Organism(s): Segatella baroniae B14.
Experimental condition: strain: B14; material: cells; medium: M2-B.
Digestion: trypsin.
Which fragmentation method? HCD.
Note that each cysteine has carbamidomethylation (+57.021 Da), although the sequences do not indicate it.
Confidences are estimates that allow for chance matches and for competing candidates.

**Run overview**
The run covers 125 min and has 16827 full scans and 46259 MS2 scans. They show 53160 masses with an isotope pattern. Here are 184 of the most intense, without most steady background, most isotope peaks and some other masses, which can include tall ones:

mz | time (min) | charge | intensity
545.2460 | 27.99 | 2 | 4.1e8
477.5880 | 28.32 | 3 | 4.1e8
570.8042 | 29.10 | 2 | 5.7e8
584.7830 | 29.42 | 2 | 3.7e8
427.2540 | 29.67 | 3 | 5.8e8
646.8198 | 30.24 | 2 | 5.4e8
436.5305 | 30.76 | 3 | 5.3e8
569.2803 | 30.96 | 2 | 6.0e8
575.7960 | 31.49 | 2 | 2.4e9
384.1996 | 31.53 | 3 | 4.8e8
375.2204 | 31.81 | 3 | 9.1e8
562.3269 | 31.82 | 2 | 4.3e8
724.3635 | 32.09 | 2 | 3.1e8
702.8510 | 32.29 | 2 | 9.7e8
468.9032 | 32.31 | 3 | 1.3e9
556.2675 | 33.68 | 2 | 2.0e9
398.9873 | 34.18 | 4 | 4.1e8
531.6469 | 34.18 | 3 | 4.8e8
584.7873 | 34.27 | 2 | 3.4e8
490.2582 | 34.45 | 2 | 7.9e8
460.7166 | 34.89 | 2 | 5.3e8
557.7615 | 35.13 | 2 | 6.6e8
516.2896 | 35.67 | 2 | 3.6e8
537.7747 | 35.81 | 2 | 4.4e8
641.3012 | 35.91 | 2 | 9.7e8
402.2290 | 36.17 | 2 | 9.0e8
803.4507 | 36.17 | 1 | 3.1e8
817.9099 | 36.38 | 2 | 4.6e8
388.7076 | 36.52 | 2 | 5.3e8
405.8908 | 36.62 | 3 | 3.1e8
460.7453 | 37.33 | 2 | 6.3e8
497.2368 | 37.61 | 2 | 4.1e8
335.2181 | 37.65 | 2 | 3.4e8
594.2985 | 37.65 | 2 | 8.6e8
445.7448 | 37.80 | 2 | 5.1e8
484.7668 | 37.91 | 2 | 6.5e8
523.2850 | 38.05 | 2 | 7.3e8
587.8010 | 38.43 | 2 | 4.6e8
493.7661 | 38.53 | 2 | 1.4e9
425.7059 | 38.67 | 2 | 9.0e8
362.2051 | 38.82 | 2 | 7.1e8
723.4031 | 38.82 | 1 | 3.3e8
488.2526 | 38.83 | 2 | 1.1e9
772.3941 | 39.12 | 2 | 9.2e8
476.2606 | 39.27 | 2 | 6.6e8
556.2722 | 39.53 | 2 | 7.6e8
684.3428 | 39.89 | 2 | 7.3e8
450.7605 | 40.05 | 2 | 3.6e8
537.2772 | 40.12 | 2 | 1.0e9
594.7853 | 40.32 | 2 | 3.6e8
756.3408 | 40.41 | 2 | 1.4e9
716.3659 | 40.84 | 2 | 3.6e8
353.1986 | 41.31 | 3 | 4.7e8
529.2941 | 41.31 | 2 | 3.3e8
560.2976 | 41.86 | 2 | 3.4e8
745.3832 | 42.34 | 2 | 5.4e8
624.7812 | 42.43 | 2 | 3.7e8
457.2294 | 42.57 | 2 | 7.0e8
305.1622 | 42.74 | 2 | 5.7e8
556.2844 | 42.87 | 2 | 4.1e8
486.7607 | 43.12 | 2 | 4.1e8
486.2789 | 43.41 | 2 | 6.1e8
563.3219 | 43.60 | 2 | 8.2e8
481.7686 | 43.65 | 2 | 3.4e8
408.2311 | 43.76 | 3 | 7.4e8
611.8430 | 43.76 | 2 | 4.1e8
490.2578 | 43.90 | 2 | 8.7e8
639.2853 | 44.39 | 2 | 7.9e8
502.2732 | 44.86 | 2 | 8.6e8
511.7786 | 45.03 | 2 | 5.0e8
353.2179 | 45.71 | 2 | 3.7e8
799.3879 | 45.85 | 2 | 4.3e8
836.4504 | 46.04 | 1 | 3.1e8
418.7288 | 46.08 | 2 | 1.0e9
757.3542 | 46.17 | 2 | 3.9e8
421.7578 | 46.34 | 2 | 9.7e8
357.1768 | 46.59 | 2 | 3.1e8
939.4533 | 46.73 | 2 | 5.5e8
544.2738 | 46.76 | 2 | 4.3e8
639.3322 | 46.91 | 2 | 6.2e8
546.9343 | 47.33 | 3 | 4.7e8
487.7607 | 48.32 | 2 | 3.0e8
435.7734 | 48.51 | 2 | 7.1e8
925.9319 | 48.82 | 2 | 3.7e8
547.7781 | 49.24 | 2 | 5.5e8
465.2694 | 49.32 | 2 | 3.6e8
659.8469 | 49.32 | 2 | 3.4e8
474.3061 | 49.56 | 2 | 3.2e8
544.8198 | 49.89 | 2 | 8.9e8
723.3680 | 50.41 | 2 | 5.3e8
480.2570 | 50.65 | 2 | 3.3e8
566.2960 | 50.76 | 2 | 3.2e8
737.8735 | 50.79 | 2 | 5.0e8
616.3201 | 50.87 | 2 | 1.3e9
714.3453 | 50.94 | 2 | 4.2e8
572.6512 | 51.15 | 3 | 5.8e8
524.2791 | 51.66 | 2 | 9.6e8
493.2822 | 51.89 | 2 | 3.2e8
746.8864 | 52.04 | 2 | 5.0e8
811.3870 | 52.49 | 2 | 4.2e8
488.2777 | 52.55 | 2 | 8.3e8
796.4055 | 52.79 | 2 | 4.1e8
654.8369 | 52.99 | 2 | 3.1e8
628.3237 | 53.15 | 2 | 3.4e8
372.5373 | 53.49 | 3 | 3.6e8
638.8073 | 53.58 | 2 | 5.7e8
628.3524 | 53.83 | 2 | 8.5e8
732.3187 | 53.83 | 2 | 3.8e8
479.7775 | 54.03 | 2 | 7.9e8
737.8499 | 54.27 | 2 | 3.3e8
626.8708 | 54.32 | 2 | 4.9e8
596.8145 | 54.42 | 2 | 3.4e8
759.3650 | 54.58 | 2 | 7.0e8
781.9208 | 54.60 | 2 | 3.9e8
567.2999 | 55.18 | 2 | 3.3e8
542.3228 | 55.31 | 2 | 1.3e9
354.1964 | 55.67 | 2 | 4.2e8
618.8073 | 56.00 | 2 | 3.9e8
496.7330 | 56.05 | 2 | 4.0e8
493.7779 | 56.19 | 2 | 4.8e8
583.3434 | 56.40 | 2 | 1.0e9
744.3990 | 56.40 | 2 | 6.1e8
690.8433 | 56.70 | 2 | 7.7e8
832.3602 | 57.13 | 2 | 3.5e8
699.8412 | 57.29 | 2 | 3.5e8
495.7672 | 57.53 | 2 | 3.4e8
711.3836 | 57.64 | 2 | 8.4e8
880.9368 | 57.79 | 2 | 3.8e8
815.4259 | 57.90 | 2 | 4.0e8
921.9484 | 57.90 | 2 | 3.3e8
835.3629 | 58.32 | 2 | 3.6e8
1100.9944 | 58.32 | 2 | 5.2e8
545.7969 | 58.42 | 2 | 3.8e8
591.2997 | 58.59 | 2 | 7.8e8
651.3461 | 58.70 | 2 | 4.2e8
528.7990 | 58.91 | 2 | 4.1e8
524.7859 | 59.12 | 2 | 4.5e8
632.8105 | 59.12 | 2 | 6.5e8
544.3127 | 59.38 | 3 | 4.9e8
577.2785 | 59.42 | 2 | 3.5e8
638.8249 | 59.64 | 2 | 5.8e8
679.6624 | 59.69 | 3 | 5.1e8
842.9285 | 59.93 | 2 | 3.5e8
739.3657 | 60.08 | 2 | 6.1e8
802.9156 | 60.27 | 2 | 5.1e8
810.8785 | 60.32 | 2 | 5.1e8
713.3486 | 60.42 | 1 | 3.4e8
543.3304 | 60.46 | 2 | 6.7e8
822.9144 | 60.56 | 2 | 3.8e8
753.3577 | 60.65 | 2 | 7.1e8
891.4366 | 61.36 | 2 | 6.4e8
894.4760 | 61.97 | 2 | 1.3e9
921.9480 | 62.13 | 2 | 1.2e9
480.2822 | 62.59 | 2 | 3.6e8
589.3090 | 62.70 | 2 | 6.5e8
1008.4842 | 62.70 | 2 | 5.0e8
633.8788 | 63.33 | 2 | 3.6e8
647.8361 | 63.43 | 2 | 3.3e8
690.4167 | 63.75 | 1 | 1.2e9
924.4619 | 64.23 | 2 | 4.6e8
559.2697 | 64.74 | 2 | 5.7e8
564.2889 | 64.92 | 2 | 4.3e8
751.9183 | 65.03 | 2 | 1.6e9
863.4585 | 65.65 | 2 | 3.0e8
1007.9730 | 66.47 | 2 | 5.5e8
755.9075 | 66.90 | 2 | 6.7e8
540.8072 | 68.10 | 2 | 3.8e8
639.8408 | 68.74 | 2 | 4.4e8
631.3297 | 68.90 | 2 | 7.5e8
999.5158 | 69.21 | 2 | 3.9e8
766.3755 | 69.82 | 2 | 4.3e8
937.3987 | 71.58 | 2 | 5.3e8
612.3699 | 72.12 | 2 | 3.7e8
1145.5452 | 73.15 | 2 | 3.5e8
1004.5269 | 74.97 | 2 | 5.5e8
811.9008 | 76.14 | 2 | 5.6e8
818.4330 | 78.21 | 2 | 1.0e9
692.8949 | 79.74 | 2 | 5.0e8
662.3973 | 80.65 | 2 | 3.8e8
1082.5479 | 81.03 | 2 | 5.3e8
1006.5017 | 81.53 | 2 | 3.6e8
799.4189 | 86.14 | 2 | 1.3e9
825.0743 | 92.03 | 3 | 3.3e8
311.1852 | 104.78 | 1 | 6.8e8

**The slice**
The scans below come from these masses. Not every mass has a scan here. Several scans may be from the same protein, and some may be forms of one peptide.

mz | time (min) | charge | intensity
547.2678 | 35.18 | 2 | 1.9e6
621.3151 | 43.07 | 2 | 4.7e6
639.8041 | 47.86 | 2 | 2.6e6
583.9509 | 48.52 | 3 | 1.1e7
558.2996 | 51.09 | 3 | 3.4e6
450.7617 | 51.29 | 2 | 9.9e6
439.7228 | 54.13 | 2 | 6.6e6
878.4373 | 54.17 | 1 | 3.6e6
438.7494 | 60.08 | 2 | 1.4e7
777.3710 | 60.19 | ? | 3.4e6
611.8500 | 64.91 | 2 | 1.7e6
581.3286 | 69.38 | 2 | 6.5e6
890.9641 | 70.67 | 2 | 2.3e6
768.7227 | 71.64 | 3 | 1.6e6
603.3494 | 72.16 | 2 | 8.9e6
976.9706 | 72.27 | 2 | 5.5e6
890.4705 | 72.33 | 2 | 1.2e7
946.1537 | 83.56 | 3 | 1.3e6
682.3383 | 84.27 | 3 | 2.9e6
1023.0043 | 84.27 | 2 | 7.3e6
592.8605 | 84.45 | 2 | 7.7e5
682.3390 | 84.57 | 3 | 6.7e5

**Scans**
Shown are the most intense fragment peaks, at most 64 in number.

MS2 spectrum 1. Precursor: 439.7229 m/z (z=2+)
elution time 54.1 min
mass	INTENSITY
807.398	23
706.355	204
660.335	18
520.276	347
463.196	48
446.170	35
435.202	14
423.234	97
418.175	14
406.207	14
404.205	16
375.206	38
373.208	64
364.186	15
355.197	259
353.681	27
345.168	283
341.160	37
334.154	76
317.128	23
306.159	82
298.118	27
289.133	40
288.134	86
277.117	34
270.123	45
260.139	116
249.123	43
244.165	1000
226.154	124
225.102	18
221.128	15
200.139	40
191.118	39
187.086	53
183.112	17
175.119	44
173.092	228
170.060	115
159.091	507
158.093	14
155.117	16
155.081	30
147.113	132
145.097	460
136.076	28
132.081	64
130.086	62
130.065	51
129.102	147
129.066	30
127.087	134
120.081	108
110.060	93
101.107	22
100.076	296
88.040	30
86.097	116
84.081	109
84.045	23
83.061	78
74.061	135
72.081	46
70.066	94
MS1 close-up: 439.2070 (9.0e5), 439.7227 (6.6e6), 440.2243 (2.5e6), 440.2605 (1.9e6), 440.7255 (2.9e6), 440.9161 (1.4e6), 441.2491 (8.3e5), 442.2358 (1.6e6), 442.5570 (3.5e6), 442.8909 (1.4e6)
Suggested sequence: ATWFEPK
Probability correct: 99%
Alternative assignments: none
Explained peaks: y(1) at 147.113, y(2) at 244.165, y(3) at 373.208, y(4) at 520.276, y(5) at 706.355, y(5)^2 at 353.681, y(6) at 807.398, y(6)^2 at 404.205, b(2) at 173.092, y(1)-18 at 129.102, y(1)-17 at 130.086, y(2)-18 at 226.154, y(3)-18 at 355.197, y(5)-17^2 at 345.168, b(2)-18 at 155.081, b(3)-18 at 341.160, a(2) at 145.097, int. FE-28 at 249.123, int. TW-28 at 260.139, int. TW-18 at 270.123, int. FE at 277.117, int. TW at 288.134, int. WF-28 at 306.159, int. WF at 334.154, int. TWF at 435.202, int. WFE at 463.196, imm. P at 70.066, imm. T at 74.061, imm. E-18 at 84.045, imm. K-17 at 84.081, imm. K at 101.107, imm. F at 120.081, imm. W at 159.091

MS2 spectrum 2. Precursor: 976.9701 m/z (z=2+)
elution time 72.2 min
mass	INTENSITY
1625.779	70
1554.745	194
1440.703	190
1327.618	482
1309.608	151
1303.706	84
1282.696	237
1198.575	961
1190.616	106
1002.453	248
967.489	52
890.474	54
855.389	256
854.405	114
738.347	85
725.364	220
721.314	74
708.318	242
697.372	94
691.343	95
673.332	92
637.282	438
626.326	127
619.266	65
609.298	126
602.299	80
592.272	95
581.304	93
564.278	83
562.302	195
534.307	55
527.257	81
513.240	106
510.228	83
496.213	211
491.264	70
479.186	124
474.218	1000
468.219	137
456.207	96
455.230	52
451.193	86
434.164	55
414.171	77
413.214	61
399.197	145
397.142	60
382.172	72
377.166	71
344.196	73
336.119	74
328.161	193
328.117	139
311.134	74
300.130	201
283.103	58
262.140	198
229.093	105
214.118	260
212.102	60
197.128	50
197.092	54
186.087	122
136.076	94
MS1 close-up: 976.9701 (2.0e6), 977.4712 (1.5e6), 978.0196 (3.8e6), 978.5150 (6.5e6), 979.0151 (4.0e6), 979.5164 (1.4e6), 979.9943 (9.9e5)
Suggested sequence: VNNANIEPVFFAYPDDK
Probability correct: 99%
Alternative assignments: none
Explained peaks: y(2) at 262.140, y(3) at 377.166, y(4) at 474.218, y(5) at 637.282, y(6) at 708.318, y(7) at 855.389, y(8) at 1002.453, y(10) at 1198.575, y(11) at 1327.618, y(12) at 1440.703, y(13) at 1554.745, y(14) at 1625.779, b(2) at 214.118, b(3) at 328.161, b(4) at 399.197, b(5) at 513.240, b(6) at 626.326, y(4)-18 at 456.207, y(5)-18 at 619.266, y(11)-18 at 1309.608, b(2)-17 at 197.092, b(3)-17 at 311.134, b(4)-17 at 382.172, b(5)-17 at 496.213, b(6)-17 at 609.298, b(7)-17 at 738.347, int. NA at 186.087, int. PV at 197.128, int. NN at 229.093, int. NNA at 300.130, int. PVF at 344.196, int. NANI at 413.214, int. NNAN at 414.171, int. PVFF at 491.264, int. PVFFA at 562.302, int. PVFFAY at 725.364, imm. Y at 136.076

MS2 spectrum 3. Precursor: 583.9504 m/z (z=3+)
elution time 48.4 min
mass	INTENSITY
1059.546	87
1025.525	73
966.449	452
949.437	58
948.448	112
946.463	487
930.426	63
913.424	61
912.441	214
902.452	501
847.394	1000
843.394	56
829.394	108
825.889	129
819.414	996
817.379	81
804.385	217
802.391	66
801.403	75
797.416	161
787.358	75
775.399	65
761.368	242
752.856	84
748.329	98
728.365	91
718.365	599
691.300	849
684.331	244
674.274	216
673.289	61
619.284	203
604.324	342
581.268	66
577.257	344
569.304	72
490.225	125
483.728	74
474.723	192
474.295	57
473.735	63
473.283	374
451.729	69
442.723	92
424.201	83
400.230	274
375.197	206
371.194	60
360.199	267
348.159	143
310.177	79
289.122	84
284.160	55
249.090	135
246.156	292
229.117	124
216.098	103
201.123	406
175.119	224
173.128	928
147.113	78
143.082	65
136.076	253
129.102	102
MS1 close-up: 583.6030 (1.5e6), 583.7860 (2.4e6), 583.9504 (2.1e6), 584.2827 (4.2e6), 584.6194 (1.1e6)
Suggested sequence: VESRPYDVLNSDEAR
Probability correct: 99%
Alternative assignments: none
Explained peaks: y(1) at 175.119, y(2) at 246.156, y(3) at 375.197, y(4) at 490.225, y(5) at 577.257, y(6) at 691.300, y(7) at 804.385, y(13)^2 at 761.368, y(14)^2 at 825.889, b(2) at 229.117, b(5) at 569.304, b(7) at 847.394, b(7)^2 at 424.201, b(8) at 946.463, b(8)^2 at 473.735, b(9) at 1059.546, b(13)^2 at 752.856, y(6)-18 at 673.289, y(6)-17 at 674.274, y(7)-17 at 787.358, y(14)-17^2 at 817.379, a(2) at 201.123, imm. Y at 136.076
Probable co-eluting peptide: SIM[Oxidation]TNMLNAR (2+), giving b(3) at 348.159, y(3) at 360.199, y(4) at 473.283, y(5) at 604.324, y(6) at 718.365, y(7) at 819.414, y(8) at 966.449

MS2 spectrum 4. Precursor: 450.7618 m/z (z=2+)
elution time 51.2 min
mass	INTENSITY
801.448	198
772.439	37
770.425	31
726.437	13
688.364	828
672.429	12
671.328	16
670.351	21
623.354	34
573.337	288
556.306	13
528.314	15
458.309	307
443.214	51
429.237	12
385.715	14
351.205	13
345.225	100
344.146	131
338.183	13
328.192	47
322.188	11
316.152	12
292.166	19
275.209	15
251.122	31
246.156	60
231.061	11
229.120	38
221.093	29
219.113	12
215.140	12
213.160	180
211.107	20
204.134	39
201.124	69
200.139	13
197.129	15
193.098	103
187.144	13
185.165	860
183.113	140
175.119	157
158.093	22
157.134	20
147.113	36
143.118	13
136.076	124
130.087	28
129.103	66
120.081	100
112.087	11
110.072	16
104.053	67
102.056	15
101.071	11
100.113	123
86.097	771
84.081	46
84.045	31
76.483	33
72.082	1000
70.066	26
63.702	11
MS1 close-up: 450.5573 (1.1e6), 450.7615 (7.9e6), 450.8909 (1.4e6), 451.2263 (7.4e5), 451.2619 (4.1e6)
Suggested sequence: VLDDLVAR
Probability correct: 99%
Alternative assignments: none
Explained peaks: y(1) at 175.119, y(2) at 246.156, y(3) at 345.225, y(4) at 458.309, y(5) at 573.337, y(6) at 688.364, y(7) at 801.448, b(2) at 213.160, b(4) at 443.214, y(1)-17 at 158.093, y(6)-18 at 670.351, a(2) at 185.165, int. LD-28 at 201.124, int. LD at 229.120, int. DD at 231.061, int. LDD at 344.146, imm. V at 72.082, imm. L/I at 86.097, imm. R-17 at 112.087

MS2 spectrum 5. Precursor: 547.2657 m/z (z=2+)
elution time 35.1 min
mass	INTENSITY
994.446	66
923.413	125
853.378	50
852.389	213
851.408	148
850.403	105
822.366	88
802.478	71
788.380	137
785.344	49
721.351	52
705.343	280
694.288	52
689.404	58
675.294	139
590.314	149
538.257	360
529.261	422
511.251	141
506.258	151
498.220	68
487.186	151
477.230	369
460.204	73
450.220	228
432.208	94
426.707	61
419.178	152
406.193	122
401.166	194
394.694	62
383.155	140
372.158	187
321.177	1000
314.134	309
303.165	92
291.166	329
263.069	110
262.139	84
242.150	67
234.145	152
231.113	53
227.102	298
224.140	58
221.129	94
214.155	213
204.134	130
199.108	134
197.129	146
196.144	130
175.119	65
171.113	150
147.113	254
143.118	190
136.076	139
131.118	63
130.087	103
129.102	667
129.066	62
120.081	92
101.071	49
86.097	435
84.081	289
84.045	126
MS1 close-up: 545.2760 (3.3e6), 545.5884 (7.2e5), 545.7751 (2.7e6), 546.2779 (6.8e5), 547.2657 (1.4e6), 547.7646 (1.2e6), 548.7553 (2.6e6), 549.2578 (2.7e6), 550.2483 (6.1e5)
Suggested sequence: QIM[Oxidation]DIADSGK
Probability correct: 99%
Alternative assignments: none
Explained peaks: y(1) at 147.113, y(2) at 204.134, y(3) at 291.166, y(4) at 406.193, y(5) at 477.230, y(6) at 590.314, y(7) at 705.343, b(2) at 242.150, y(1)-18 at 129.102, y(1)-17 at 130.087, y(5)-17 at 460.204, y(8)-64 at 788.380, b(2)-18 at 224.140, b(3)-17 at 372.158, b(4)-17 at 487.186, b(7)-18 at 785.344, a(1) at 101.071, a(2) at 214.155, parent-18^2 at 538.257, imm. Q-17 at 84.045, imm. K-17 at 84.081, imm. L/I at 86.097

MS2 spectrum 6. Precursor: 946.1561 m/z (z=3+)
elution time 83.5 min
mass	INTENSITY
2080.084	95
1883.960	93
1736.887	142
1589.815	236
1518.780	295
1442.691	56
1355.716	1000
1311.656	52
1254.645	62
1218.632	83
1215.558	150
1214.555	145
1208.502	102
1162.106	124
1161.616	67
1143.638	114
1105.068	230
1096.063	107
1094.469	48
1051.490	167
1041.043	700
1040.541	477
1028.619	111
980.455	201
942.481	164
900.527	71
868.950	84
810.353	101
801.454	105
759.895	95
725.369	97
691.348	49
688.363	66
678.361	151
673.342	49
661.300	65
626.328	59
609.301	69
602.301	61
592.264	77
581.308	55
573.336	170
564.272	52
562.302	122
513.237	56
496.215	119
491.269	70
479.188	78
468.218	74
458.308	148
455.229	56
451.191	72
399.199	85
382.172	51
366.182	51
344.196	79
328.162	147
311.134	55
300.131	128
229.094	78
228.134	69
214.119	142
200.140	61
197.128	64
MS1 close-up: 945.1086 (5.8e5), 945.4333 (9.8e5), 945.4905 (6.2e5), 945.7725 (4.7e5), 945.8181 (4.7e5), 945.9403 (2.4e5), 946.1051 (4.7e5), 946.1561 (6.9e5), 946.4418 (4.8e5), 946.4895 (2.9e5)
Suggested sequence: VNNANIEPVFFAYPDDKVLDDLVAR via the M+2 peak
Probability correct: 99%
Alternative assignments: none
Explained peaks: y(4) at 458.308, y(5) at 573.336, y(6) at 688.363, y(7) at 801.454, y(8) at 900.527, y(9) at 1028.619, y(10) at 1143.638, y(12) at 1355.716, y(12)^2 at 678.361, y(13) at 1518.780, y(13)^2 at 759.895, y(14) at 1589.815, y(15) at 1736.887, y(15)^2 at 868.950, y(16) at 1883.960, y(16)^2 at 942.481, y(18) at 2080.084, y(18)^2 at 1040.541, y(19)^2 at 1105.068, y(20)^2 at 1161.616, y(21)^2 at 1218.632, b(2) at 214.119, b(3) at 328.162, b(4) at 399.199, b(5) at 513.237, b(6) at 626.328, y(19)-18^2 at 1096.063, b(3)-17 at 311.134, b(4)-17 at 382.172, b(5)-17 at 496.215, b(6)-17 at 609.301, int. PV at 197.128, int. NI-28 at 200.140, int. NI at 228.134, int. NN at 229.094, int. NNA at 300.131, int. PVF at 344.196, int. FFA at 366.182, int. PVFF at 491.269, int. PVFFA at 562.302, int. PVFFAY at 725.369, y(18)^2 iso1 at 1041.043

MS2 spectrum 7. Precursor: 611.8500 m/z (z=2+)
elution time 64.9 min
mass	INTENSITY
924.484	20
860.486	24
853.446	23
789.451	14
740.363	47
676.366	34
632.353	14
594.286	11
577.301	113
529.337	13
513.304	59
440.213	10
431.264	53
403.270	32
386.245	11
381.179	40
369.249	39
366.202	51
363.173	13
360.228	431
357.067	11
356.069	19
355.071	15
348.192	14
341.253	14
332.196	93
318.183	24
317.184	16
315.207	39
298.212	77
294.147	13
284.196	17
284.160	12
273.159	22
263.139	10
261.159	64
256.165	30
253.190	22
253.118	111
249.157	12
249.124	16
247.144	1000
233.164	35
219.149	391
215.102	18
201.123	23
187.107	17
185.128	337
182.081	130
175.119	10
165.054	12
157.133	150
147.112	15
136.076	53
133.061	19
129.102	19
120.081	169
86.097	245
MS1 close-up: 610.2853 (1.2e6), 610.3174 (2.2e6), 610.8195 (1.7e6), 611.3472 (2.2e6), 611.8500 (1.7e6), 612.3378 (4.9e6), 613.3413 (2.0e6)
Suggested sequence: LALALYPVSM[Oxidation]K via the M+1 peak
Probability correct: 99%
Alternative assignments: none
Explained peaks: y(1) at 147.112, y(2) at 294.147, y(3) at 381.179, y(5) at 577.301, y(6) at 740.363, y(7) at 853.446, y(8) at 924.484, b(2) at 185.128, b(3) at 298.212, b(4) at 369.249, y(1)-18 at 129.102, y(3)-64 at 317.184, y(3)-18 at 363.173, y(5)-64 at 513.304, y(6)-64 at 676.366, y(7)-64 at 789.451, y(8)-64 at 860.486, a(2) at 157.133, a(4) at 341.253, int. ALA at 256.165, int. PVS at 284.160, int. ALY at 348.192, imm. L/I at 86.097, imm. Y at 136.076

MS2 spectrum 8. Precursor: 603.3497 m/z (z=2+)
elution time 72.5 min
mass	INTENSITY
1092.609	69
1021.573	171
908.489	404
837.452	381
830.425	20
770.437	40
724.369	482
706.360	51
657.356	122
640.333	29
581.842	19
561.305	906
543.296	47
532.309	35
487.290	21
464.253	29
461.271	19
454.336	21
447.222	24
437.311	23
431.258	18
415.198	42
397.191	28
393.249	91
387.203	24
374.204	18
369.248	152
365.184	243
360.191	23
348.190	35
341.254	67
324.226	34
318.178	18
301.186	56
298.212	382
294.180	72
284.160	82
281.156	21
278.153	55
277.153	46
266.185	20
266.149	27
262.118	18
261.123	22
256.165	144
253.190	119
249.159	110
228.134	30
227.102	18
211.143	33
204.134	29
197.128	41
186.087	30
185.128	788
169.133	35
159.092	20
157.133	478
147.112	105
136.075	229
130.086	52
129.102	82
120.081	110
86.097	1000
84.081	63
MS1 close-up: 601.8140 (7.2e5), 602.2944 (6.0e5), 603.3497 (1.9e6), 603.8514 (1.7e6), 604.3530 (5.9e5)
Suggested sequence: LALALYPVSMK
Probability correct: 99%
Alternative assignments: none
Explained peaks: y(1) at 147.112, y(2) at 278.153, y(3) at 365.184, y(4) at 464.253, y(5) at 561.305, y(5)^2 at 281.156, y(6) at 724.369, y(7) at 837.452, y(8) at 908.489, y(9) at 1021.573, y(10) at 1092.609, b(2) at 185.128, b(3) at 298.212, b(4) at 369.248, y(1)-18 at 129.102, y(1)-17 at 130.086, y(2)-17 at 261.123, y(4)-17 at 447.222, y(5)-18 at 543.296, y(6)-18 at 706.360, a(2) at 157.133, a(4) at 341.254, int. PV-28 at 169.133, int. PV at 197.128, int. LY-28 at 249.159, int. ALA at 256.165, int. PVS-18 at 266.149, int. LY at 277.153, int. PVS at 284.160, int. ALY at 348.190, int. YPV at 360.191, int. LYP at 374.204, int. PVSM at 415.198, int. LALY at 461.271, imm. K-17 at 84.081, imm. L/I at 86.097, imm. Y at 136.075

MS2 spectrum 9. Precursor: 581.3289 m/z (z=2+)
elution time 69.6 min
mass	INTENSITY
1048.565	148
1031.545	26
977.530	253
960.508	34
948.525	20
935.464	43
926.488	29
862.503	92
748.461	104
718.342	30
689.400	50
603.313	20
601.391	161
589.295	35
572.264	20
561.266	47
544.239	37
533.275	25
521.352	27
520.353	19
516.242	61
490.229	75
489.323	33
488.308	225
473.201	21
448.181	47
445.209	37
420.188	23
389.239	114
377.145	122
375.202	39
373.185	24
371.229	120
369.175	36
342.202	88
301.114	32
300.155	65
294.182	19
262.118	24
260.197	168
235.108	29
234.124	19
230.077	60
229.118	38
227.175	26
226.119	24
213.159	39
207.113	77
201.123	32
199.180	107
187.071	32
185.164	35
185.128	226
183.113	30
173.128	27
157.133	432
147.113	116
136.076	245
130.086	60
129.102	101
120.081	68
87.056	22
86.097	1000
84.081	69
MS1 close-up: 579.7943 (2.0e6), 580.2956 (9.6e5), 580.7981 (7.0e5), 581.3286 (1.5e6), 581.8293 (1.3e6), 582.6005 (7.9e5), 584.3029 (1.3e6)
Suggested sequence: LADNFIVELK
Probability correct: 99%
Alternative assignments: none
Explained peaks: y(1) at 147.113, y(2) at 260.197, y(3) at 389.239, y(4) at 488.308, y(5) at 601.391, y(6) at 748.461, y(7) at 862.503, y(8) at 977.530, y(9) at 1048.565, b(2) at 185.128, b(3) at 300.155, b(5) at 561.266, y(1)-18 at 129.102, y(1)-17 at 130.086, y(3)-18 at 371.229, y(8)-17 at 960.508, y(9)-17 at 1031.545, b(5)-17 at 544.239, a(2) at 157.133, a(5) at 533.275, int. IV-28 at 185.164, int. AD at 187.071, int. VE-28 at 201.123, int. IV at 213.159, int. VE at 229.118, int. DN at 230.077, int. NF-28 at 234.124, int. NF at 262.118, int. ADN at 301.114, int. IVE at 342.202, int. NFI at 375.202, int. DNF at 377.145, int. ADNF at 448.181, int. DNFI at 490.229, imm. K-17 at 84.081, imm. L/I at 86.097, imm. N at 87.056, imm. F at 120.081

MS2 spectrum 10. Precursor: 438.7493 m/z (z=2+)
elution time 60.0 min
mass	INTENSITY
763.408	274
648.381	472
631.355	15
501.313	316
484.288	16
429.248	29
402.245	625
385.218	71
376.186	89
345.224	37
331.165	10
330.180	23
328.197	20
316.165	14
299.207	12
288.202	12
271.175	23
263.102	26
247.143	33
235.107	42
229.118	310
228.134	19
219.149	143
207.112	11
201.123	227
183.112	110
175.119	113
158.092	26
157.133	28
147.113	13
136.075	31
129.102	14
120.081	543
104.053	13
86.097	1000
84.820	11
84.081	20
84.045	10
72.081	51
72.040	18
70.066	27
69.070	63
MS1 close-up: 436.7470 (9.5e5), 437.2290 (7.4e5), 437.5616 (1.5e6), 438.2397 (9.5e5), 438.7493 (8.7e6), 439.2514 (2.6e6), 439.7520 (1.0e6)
Suggested sequence: IDFVGGLR
Probability correct: 99%
Alternative assignments: none
Explained peaks: y(1) at 175.119, y(2) at 288.202, y(3) at 345.224, y(4) at 402.245, y(5) at 501.313, y(6) at 648.381, y(7) at 763.408, b(2) at 229.118, b(3) at 376.186, y(1)-17 at 158.092, y(2)-17 at 271.175, y(3)-17 at 328.197, y(4)-17 at 385.218, y(5)-17 at 484.288, y(6)-17 at 631.355, a(2) at 201.123, int. FV-28 at 219.149, int. GGL at 228.134, int. DF-28 at 235.107, int. FV at 247.143, int. DF at 263.102, imm. V at 72.081, imm. L/I at 86.097, imm. F at 120.081

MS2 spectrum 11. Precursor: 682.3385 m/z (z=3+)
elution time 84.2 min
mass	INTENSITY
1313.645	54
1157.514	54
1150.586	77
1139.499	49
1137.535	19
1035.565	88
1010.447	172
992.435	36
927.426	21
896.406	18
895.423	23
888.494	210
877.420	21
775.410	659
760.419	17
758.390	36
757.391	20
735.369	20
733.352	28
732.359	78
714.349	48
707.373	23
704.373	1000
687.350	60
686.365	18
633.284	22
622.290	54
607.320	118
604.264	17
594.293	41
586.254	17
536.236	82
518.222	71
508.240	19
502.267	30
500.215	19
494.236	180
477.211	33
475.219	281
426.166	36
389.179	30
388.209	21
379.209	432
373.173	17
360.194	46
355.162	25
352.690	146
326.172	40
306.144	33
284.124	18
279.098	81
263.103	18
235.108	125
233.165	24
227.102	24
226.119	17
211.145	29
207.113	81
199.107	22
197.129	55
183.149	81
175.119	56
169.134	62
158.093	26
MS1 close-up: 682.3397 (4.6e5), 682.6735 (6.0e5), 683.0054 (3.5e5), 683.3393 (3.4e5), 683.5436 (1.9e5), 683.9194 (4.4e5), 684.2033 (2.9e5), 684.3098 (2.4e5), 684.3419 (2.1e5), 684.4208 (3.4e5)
Suggested sequence: YAATEPVYDFIAPIDGFR
Probability correct: 99%
Alternative assignments: none
Explained peaks: y(1) at 175.119, y(3) at 379.209, y(4) at 494.236, y(5) at 607.320, y(6) at 704.373, y(6)^2 at 352.690, y(7) at 775.410, y(7)^2 at 388.209, y(8) at 888.494, y(9) at 1035.565, y(10) at 1150.586, y(11) at 1313.645, b(2) at 235.108, b(3) at 306.144, b(5) at 536.236, b(6) at 633.284, b(7) at 732.359, b(8) at 895.423, b(9) at 1010.447, b(10) at 1157.514, y(1)-17 at 158.093, y(4)-17 at 477.211, y(6)-18 at 686.365, y(6)-17 at 687.350, y(7)-17 at 758.390, b(4)-18 at 389.179, b(5)-18 at 518.222, b(7)-18 at 714.349, b(9)-18 at 992.435, b(10)-18 at 1139.499, a(2) at 207.113, a(5) at 508.240, int. PV-28 at 169.134, int. PI-28 at 183.149, int. PV at 197.129, int. EP-28 at 199.107, int. PI at 211.145, int. EP at 227.102, int. DF at 263.103, int. YD at 279.098, int. EPV at 326.172, int. PVY at 360.194, int. AATE at 373.173, int. YDF at 426.166, int. PVYD at 475.219, int. PVYDF at 622.290, int. PVYDFI at 735.369

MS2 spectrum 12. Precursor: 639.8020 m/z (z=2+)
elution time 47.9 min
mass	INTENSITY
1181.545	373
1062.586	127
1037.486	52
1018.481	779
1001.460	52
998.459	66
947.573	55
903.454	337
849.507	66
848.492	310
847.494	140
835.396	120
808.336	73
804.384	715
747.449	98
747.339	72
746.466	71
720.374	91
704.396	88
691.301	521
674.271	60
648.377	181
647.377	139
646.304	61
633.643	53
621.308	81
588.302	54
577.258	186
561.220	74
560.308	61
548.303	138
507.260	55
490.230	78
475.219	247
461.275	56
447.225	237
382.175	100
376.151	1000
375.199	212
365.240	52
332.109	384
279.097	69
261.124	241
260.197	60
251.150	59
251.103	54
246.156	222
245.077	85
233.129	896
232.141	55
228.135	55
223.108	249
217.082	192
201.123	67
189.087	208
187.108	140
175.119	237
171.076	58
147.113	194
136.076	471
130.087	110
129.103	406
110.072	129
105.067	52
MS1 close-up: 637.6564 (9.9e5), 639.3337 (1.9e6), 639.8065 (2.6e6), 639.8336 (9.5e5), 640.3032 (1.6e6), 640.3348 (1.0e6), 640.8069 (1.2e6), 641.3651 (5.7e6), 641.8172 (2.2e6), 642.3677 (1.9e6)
Against scan 3, this peptide measures about 471.24 Da lighter. The peaks in common include that scan's y(1), y(2), y(3), y(4), y(5), y(6) and y(7). Moved by the same mass: scan 3's b(7) to 376.151 (b(3) here), b(8) to 475.219 (b(4) here), b(9) to 588.302 (b(5) here).
Suggested sequence: PYDVLNSDEAR
Probability correct: 99%
Alternative assignments: none
Explained peaks: y(1) at 175.119, y(2) at 246.156, y(3) at 375.199, y(4) at 490.230, y(5) at 577.258, y(6) at 691.301, y(7) at 804.384, y(8) at 903.454, y(9) at 1018.481, y(10) at 1181.545, b(2) at 261.124, b(3) at 376.151, b(4) at 475.219, b(5) at 588.302, y(6)-17 at 674.271, y(9)-17 at 1001.460, a(2) at 233.129, a(4) at 447.225, a(5) at 560.308, int. DE-28 at 217.082, int. LN at 228.135, int. DE at 245.077, int. YD-28 at 251.103, int. YD at 279.097, int. SDE at 332.109, imm. Y at 136.076

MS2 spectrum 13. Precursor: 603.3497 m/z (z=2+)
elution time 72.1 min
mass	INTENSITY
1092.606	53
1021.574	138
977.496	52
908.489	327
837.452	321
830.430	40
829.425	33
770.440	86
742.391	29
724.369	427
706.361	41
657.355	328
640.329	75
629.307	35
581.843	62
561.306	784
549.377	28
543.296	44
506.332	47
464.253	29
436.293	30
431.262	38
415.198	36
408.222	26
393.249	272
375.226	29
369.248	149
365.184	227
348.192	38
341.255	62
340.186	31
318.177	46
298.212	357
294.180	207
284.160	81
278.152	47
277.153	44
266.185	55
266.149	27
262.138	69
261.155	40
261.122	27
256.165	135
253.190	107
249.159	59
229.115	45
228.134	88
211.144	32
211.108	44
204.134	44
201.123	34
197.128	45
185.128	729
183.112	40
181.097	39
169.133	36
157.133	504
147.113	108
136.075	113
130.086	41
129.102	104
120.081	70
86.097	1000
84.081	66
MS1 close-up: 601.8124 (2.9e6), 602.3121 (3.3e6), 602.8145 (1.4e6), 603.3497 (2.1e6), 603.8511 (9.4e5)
The same precursor as scan 8 and at about the same time. The peaks in common include scan 8's y(3), y(4), y(5), y(6), y(7), y(8), y(9) and y(10).
Suggested sequence: LALALYPVSMK
Probability correct: 99%
Alternative assignments: none
Explained peaks: y(1) at 147.113, y(2) at 278.152, y(3) at 365.184, y(4) at 464.253, y(5) at 561.306, y(6) at 724.369, y(7) at 837.452, y(8) at 908.489, y(9) at 1021.574, y(10) at 1092.606, b(2) at 185.128, b(3) at 298.212, b(4) at 369.248, y(1)-18 at 129.102, y(1)-17 at 130.086, y(5)-18 at 543.296, y(6)-18 at 706.361, a(2) at 157.133, a(4) at 341.255, int. PV-28 at 169.133, int. PV at 197.128, int. LY-28 at 249.159, int. ALA at 256.165, int. YP at 261.122, int. PVS-18 at 266.149, int. LY at 277.153, int. PVS at 284.160, int. ALY at 348.192, int. PVSM at 415.198, imm. K-17 at 84.081, imm. L/I at 86.097, imm. Y at 136.075

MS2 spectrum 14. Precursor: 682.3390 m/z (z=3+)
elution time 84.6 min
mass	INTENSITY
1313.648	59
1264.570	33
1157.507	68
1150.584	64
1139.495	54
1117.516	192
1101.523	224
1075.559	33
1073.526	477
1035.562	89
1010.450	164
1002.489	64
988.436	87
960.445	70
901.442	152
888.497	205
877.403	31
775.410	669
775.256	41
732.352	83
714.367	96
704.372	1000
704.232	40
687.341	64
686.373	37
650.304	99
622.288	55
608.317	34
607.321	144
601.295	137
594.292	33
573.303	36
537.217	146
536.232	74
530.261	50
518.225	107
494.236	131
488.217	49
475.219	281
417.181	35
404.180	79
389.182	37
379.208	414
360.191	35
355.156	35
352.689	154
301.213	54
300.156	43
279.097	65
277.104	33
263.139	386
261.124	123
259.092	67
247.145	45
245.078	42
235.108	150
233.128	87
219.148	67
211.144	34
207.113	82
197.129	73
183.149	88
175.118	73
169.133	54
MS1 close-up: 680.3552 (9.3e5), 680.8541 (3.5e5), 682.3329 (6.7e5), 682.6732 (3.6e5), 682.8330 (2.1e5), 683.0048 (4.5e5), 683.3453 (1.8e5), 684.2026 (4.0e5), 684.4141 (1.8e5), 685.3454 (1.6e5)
Same precursor as scan 11 and at about the same time. Shared peaks include scan 11's y(5), y(6), y(6)^2, y(7), y(8), y(9), y(10) and y(11).
Suggested sequence: YAATEPVYDFIAPIDGFR
Probability correct: 99%
Alternative assignments: none
Explained peaks: y(1) at 175.118, y(3) at 379.208, y(4) at 494.236, y(5) at 607.321, y(6) at 704.372, y(6)^2 at 352.689, y(7) at 775.410, y(8) at 888.497, y(9) at 1035.562, y(10) at 1150.584, y(11) at 1313.648, b(2) at 235.108, b(5) at 536.232, b(7) at 732.352, b(9) at 1010.450, b(10) at 1157.507, y(6)-17 at 687.341, b(4)-18 at 389.182, b(5)-18 at 518.225, b(8)-18 at 877.403, b(10)-18 at 1139.495, a(2) at 207.113, int. PV-28 at 169.133, int. PI-28 at 183.149, int. PV at 197.129, int. PI at 211.144, int. VY at 263.139, int. YD at 279.097, int. PVY at 360.191, int. PVYD at 475.219, int. PIDGF at 530.261, int. PVYDF at 622.288

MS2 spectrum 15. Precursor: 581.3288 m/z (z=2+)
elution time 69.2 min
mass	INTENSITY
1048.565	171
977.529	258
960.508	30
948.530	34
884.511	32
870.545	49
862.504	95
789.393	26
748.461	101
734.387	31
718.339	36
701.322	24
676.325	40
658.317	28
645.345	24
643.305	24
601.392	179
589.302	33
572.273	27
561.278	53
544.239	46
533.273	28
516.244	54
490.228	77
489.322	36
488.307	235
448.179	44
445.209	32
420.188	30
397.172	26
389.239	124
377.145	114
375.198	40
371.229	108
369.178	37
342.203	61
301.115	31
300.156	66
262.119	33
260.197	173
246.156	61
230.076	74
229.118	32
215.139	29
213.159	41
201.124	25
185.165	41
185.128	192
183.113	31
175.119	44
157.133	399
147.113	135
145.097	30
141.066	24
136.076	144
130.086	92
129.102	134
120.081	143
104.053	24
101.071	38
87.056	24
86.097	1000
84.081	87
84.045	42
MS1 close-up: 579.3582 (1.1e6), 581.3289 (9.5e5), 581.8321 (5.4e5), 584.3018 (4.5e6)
Same precursor as scan 9 and at about the same time. The peaks in common include that scan's y(2), y(3), y(4), y(5), y(6), y(7), y(8) and y(9).
Suggested sequence: LADNFIVELK
Probability correct: 99%
Alternative assignments: none
Explained peaks: y(1) at 147.113, y(2) at 260.197, y(3) at 389.239, y(4) at 488.307, y(5) at 601.392, y(6) at 748.461, y(7) at 862.504, y(8) at 977.529, y(9) at 1048.565, b(2) at 185.128, b(3) at 300.156, y(1)-18 at 129.102, y(1)-17 at 130.086, y(3)-18 at 371.229, y(8)-17 at 960.508, b(4)-17 at 397.172, b(5)-17 at 544.239, a(2) at 157.133, int. IV-28 at 185.165, int. VE-28 at 201.124, int. IV at 213.159, int. VE at 229.118, int. DN at 230.076, int. NF at 262.119, int. ADN at 301.115, int. IVE at 342.203, int. DNF at 377.145, int. ADNF at 448.179, int. DNFI at 490.228, imm. E-18 at 84.045, imm. K-17 at 84.081, imm. L/I at 86.097, imm. N at 87.056, imm. F at 120.081

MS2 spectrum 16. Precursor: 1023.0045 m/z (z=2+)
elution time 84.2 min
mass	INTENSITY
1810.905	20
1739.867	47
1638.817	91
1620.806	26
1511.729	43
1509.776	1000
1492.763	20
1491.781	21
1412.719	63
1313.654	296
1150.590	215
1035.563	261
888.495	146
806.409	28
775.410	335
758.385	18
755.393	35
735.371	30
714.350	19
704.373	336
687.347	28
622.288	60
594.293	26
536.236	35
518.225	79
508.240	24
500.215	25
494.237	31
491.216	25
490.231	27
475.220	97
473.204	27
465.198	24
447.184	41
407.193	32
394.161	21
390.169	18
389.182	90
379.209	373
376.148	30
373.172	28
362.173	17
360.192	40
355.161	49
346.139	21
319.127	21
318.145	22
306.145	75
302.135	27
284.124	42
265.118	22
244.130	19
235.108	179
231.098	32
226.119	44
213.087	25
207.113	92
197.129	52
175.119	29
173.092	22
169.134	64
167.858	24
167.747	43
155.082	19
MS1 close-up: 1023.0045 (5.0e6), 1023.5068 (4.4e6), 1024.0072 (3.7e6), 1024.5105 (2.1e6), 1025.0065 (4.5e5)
The same neutral mass as scan 14, in a different charge state and at about the same time. Recurring here: scan 14's y(3), y(4), y(6), y(7), y(8), y(9), y(10) and y(11).
Suggested sequence: YAATEPVYDFIAPIDGFR
Probability correct: 99%
Alternative assignments: none
Explained peaks: y(1) at 175.119, y(3) at 379.209, y(4) at 494.237, y(6) at 704.373, y(7) at 775.410, y(8) at 888.495, y(9) at 1035.563, y(10) at 1150.590, y(11) at 1313.654, y(12) at 1412.719, y(13) at 1509.776, y(13)^2 at 755.393, y(14) at 1638.817, y(15) at 1739.867, y(16) at 1810.905, b(2) at 235.108, b(3) at 306.145, b(4) at 407.193, b(5) at 536.236, y(6)-17 at 687.347, y(7)-17 at 758.385, y(14)-18 at 1620.806, b(4)-18 at 389.182, b(5)-18 at 518.225, b(7)-18 at 714.350, a(2) at 207.113, a(5) at 508.240, int. AT-18 at 155.082, int. PV-28 at 169.134, int. AT at 173.092, int. PV at 197.129, int. TE-18 at 213.087, int. AAT-18 at 226.119, int. TE at 231.098, int. AAT at 244.130, int. ATE-18 at 284.124, int. ATE at 302.135, int. PVY at 360.192, int. AATE at 373.172, int. PVYD at 475.220, int. PVYDF at 622.288, int. PVYDFI at 735.371

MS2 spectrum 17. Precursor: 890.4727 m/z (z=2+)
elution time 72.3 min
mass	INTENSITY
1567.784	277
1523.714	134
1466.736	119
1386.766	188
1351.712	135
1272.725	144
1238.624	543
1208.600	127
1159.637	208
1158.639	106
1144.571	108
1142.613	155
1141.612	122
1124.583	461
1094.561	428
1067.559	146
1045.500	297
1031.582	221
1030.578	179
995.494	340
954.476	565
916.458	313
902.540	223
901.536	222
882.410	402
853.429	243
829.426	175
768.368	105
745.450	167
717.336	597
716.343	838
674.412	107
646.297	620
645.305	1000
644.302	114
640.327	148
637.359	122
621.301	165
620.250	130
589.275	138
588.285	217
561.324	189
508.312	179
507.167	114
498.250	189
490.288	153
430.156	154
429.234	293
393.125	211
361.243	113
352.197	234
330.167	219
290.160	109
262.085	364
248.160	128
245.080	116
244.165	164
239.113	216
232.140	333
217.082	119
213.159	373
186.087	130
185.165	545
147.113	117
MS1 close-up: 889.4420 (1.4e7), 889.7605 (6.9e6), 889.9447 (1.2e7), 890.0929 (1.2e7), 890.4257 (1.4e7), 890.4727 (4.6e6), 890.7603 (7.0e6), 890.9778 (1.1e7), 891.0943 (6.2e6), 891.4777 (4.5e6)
Suggested sequence: VITDLNGLTSEEFLTK
Probability correct: 99%
Alternative assignments: none
Explained peaks: y(1) at 147.113, y(2) at 248.160, y(3) at 361.243, y(4) at 508.312, y(5) at 637.359, y(7) at 853.429, y(8) at 954.476, y(9) at 1067.559, y(10) at 1124.583, y(11) at 1238.624, y(12) at 1351.712, y(13) at 1466.736, y(14) at 1567.784, b(2) at 213.159, b(4) at 429.234, a(2) at 185.165, int. ITD at 330.167
Probable co-eluting peptide: HTIPGDFNLVNADEVESLAGGNANGR (3+), giving y(2) at 232.140, b(2) at 239.113, b(3) at 352.197, y(6) at 588.285, b(6) at 621.301, y(7) at 645.305, y(8) at 716.343, b(7) at 768.368, y(9) at 829.426, b(8) at 882.410, y(10) at 916.458, b(9) at 995.494, y(11) at 1045.500, b(10) at 1094.561, y(12) at 1144.571, b(11) at 1208.600, b(14) at 1523.714

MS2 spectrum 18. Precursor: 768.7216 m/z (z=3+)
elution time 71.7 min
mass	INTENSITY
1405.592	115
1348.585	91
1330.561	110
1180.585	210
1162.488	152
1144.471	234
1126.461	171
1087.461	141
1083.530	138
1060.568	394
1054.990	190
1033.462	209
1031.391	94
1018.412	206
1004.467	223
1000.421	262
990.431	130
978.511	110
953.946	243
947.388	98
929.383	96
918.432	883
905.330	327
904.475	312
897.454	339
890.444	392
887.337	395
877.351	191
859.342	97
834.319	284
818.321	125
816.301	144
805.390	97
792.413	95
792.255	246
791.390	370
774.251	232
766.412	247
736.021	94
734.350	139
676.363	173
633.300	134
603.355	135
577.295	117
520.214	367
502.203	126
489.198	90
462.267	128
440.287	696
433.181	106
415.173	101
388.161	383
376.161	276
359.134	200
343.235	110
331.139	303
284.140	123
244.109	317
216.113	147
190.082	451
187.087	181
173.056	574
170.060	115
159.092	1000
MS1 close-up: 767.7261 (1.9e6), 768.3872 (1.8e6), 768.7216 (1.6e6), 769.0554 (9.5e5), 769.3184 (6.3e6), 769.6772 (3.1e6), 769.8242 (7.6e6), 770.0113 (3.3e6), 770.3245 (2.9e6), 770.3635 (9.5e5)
Suggested sequence: AKPGTFDNSDPIGVLDVDISSR via the M+1 peak
Probability correct: 90%
Alternative assignments: none
Explained peaks: y(4) at 462.267, y(5) at 577.295, y(6) at 676.363, y(7) at 791.390, y(8) at 904.475, y(10) at 1060.568, b(9) at 918.432, b(10) at 1033.462, b(16)-18^2 at 805.390

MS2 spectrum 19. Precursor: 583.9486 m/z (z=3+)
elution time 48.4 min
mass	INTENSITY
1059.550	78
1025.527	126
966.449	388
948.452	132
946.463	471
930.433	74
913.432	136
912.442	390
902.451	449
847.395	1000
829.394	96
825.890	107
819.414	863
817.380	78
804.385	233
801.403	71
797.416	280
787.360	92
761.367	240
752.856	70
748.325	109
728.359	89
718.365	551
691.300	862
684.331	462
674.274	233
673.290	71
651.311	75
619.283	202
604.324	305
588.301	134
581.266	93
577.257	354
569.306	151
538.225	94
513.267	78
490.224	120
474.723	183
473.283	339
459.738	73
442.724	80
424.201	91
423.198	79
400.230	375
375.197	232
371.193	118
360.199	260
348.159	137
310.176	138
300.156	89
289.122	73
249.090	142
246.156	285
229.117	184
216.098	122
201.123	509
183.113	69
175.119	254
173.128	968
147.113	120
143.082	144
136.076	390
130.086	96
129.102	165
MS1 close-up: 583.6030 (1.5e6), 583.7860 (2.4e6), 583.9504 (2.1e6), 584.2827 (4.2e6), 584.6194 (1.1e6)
Same precursor as scan 3 and at about the same time. Recurring here: that scan's y(2), y(3), y(4), y(5), y(6), y(7), y(13)^2 and y(14)^2.
Suggested sequence: VESRPYDVLNSDEAR
Probability correct: 98%
Alternative assignments: none
Explained peaks: y(1) at 175.119, y(2) at 246.156, y(3) at 375.197, y(4) at 490.224, y(5) at 577.257, y(6) at 691.300, y(7) at 804.385, y(13)^2 at 761.367, y(14)^2 at 825.890, b(2) at 229.117, b(5) at 569.306, b(7) at 847.395, b(7)^2 at 424.201, b(8) at 946.463, b(9) at 1059.550, b(13)^2 at 752.856, y(6)-18 at 673.290, y(6)-17 at 674.274, y(7)-17 at 787.360, y(14)-17^2 at 817.380, a(2) at 201.123, int. PYDVL at 588.301, imm. Y at 136.076
Probable co-eluting peptide: SIM[Oxidation]TNMLNAR (2+), giving b(3) at 348.159, y(3) at 360.199, y(4) at 473.283, y(5) at 604.324, y(6) at 718.365, y(7) at 819.414, y(8) at 966.449

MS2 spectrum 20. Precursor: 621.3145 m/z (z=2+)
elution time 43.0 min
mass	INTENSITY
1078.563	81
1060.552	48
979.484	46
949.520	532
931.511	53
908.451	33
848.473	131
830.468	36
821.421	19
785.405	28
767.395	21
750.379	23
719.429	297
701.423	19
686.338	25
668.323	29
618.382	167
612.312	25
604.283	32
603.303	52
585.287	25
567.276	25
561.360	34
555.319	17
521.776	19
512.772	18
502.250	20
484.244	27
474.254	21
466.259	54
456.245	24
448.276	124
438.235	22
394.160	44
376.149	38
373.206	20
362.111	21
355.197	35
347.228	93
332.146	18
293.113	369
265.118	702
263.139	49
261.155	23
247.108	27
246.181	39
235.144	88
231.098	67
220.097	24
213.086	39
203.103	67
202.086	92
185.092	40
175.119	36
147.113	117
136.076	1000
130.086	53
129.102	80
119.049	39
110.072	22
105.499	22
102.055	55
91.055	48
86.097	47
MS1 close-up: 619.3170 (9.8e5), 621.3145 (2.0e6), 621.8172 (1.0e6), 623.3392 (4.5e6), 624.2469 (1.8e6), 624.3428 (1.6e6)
Suggested sequence: VYASAAEQFQK
Probability correct: 90%
Alternative assignments: none
Explained peaks: y(1) at 147.113, y(6) at 750.379, y(7) at 821.421, y(8) at 908.451, y(9) at 979.484, b(2) at 263.139, y(1)-18 at 129.102, y(1)-17 at 130.086, a(2) at 235.144, parent-18^2 at 612.312, imm. E at 102.055, imm. Y at 136.076

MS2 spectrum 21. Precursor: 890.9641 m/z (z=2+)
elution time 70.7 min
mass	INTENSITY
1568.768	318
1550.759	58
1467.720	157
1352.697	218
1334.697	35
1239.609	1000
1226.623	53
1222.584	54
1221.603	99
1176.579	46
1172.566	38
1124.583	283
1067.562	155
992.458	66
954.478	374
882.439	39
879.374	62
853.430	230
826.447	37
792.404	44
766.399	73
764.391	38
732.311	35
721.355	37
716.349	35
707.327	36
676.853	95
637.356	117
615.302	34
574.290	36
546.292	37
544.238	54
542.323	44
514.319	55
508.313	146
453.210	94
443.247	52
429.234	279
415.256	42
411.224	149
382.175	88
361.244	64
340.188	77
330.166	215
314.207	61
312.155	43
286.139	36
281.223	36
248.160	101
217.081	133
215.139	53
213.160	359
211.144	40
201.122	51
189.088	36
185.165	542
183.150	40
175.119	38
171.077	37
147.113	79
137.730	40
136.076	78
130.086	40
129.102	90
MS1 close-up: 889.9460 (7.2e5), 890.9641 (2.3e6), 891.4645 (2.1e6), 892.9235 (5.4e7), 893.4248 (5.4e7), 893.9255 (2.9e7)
Relative to scan 17, this peptide measures about 0.98 Da heavier. Shared peaks include that scan's y(2), y(3), y(4), y(5), y(7), y(8), y(9) and y(10). Shifted by that mass: scan 17's y(11) to 1239.609, y(12) to 1352.697, y(13) to 1467.720, y(14) to 1568.768.
Suggested sequence: VITDLN[Deamidated]GLTSEEFLTK
Probability correct: 99%
Alternative assignments: none
Explained peaks: y(1) at 147.113, y(2) at 248.160, y(3) at 361.244, y(4) at 508.313, y(5) at 637.356, y(6) at 766.399, y(7) at 853.430, y(8) at 954.478, y(9) at 1067.562, y(10) at 1124.583, y(11) at 1239.609, y(12) at 1352.697, y(12)^2 at 676.853, y(13) at 1467.720, y(14) at 1568.768, b(2) at 213.160, b(3) at 314.207, b(4) at 429.234, b(5) at 542.323, y(1)-18 at 129.102, y(1)-17 at 130.086, y(11)-18 at 1221.603, y(11)-17 at 1222.584, y(14)-18 at 1550.759, b(4)-18 at 411.224, a(2) at 185.165, a(5) at 514.319, int. TS-18 at 171.077, int. TS at 189.088, int. IT at 215.139, int. TD at 217.081, int. LN[Deamidated]G at 286.139, int. ITD-18 at 312.155, int. ITD at 330.166, int. ITDL at 443.247

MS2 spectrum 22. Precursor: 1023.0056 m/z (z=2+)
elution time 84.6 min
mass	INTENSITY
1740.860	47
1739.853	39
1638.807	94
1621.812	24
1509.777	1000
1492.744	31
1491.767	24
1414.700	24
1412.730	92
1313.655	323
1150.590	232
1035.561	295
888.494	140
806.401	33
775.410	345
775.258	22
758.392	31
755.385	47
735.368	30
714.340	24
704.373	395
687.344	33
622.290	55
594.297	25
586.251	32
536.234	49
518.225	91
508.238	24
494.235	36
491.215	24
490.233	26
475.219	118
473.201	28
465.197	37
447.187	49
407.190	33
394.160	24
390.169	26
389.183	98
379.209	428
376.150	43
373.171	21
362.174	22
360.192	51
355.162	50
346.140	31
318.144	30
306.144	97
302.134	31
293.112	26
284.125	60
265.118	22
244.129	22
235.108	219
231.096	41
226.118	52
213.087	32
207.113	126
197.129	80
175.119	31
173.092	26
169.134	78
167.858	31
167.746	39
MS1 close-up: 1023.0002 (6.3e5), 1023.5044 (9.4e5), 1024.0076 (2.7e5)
The same neutral mass as scan 14, at another charge and at about the same time. Shared peaks include that scan's y(3), y(4), y(6), y(7), y(8), y(9), y(10) and y(11).
Suggested sequence: YAATEPVYDFIAPIDGFR
Probability correct: 99%
Alternative assignments: none
Explained peaks: y(1) at 175.119, y(3) at 379.209, y(4) at 494.235, y(6) at 704.373, y(7) at 775.410, y(8) at 888.494, y(9) at 1035.561, y(10) at 1150.590, y(11) at 1313.655, y(12) at 1412.730, y(13) at 1509.777, y(13)^2 at 755.385, y(14) at 1638.807, y(15) at 1739.853, b(2) at 235.108, b(3) at 306.144, b(4) at 407.190, b(5) at 536.234, y(6)-17 at 687.344, y(13)-18 at 1491.767, y(13)-17 at 1492.744, b(4)-18 at 389.183, b(5)-18 at 518.225, b(7)-18 at 714.340, a(2) at 207.113, a(5) at 508.238, int. PV-28 at 169.134, int. AT at 173.092, int. PV at 197.129, int. TE-18 at 213.087, int. AAT-18 at 226.118, int. TE at 231.096, int. AAT at 244.129, int. ATE-18 at 284.125, int. ATE at 302.134, int. PVY at 360.192, int. AATE at 373.171, int. PVYD at 475.219, int. PVYDF at 622.290, int. PVYDFI at 735.368, y(15) iso1 at 1740.860

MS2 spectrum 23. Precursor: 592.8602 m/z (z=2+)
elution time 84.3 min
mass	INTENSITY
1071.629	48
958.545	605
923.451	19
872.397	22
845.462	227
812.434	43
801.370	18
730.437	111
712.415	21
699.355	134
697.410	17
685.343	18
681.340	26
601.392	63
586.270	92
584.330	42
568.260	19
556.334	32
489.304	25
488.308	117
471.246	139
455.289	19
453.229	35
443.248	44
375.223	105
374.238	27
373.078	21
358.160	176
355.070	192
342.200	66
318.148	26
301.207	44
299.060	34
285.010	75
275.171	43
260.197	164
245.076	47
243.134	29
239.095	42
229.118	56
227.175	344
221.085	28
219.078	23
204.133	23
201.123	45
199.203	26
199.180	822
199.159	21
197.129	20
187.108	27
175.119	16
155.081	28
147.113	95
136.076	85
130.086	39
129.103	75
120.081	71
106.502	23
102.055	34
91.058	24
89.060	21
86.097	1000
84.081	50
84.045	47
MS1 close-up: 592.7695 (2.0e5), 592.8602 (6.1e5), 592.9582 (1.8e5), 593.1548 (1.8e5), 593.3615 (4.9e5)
Suggested sequence: LILDEILDIK
Probability correct: 99%
Alternative assignments: none
Explained peaks: y(1) at 147.113, y(2) at 260.197, y(3) at 375.223, y(4) at 488.308, y(5) at 601.392, y(6) at 730.437, y(7) at 845.462, y(8) at 958.545, y(9) at 1071.629, b(2) at 227.175, b(4) at 455.289, b(5) at 584.330, b(6) at 697.410, y(1)-18 at 129.103, y(1)-17 at 130.086, a(2) at 199.180, a(5) at 556.334, int. LD-28 at 201.123, int. LD at 229.118, int. EI at 243.134, int. DE at 245.076, int. ILD at 342.200, int. LDE at 358.160, int. ILDE at 471.246, imm. E-18 at 84.045, imm. K-17 at 84.081, imm. L/I at 86.097, imm. E at 102.055

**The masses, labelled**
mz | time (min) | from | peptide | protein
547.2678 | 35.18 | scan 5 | QIM[Oxidation]DIADSGK | Uncharacterized protein (D8DWG0)
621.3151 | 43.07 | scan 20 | VYASAAEQFQK | Uncharacterized protein (D8DWG0)
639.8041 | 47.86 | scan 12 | PYDVLNSDEAR | Uncharacterized protein (D8DWG0)
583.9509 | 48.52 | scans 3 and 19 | VESRPYDVLNSDEAR | Uncharacterized protein (D8DWG0)
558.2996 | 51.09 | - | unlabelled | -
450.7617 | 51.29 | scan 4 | VLDDLVAR | Uncharacterized protein (D8DWG0)
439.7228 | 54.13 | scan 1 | ATWFEPK | Uncharacterized protein (D8DWG0)
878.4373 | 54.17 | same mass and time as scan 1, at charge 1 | ATWFEPK | Uncharacterized protein (D8DWG0)
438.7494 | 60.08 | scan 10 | IDFVGGLR | Uncharacterized protein (D8DWG0)
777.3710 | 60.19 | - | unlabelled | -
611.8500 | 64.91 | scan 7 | LALALYPVSM[Oxidation]K via the M+1 peak | Uncharacterized protein (D8DWG0)
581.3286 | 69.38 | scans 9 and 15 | LADNFIVELK | Uncharacterized protein (D8DWG0)
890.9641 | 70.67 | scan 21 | VITDLN[Deamidated]GLTSEEFLTK | Uncharacterized protein (D8DWG0)
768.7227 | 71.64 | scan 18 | AKPGTFDNSDPIGVLDVDISSR via the M+1 peak | Uncharacterized protein (D8DWG0)
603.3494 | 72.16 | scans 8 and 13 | LALALYPVSMK | Uncharacterized protein (D8DWG0)
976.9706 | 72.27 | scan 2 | VNNANIEPVFFAYPDDK | Uncharacterized protein (D8DWG0)
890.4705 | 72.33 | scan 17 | VITDLNGLTSEEFLTK | Uncharacterized protein (D8DWG0)
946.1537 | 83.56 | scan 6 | VNNANIEPVFFAYPDDKVLDDLVAR via the M+2 peak | Uncharacterized protein (D8DWG0)
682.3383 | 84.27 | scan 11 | YAATEPVYDFIAPIDGFR | Uncharacterized protein (D8DWG0)
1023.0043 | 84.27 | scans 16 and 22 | YAATEPVYDFIAPIDGFR | Uncharacterized protein (D8DWG0)
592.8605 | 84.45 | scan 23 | LILDEILDIK | Uncharacterized protein (D8DWG0)
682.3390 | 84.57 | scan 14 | YAATEPVYDFIAPIDGFR | Uncharacterized protein (D8DWG0)

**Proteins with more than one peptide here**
- Scans 1, 2, 3, 4, 5, 6, 7, 8, 9, 10, 11, 12, 13, 14, 15, 16, 17, 18, 19, 20, 21, 22 and 23: 15 peptides of Uncharacterized protein (PBR_1993, D8DWG0, Segatella baroniae). These scans cover residues 20-34, 65-75, 139-181, 259-284, 310-341, 349-356, 372-392 and 398-404 of its 415 residues.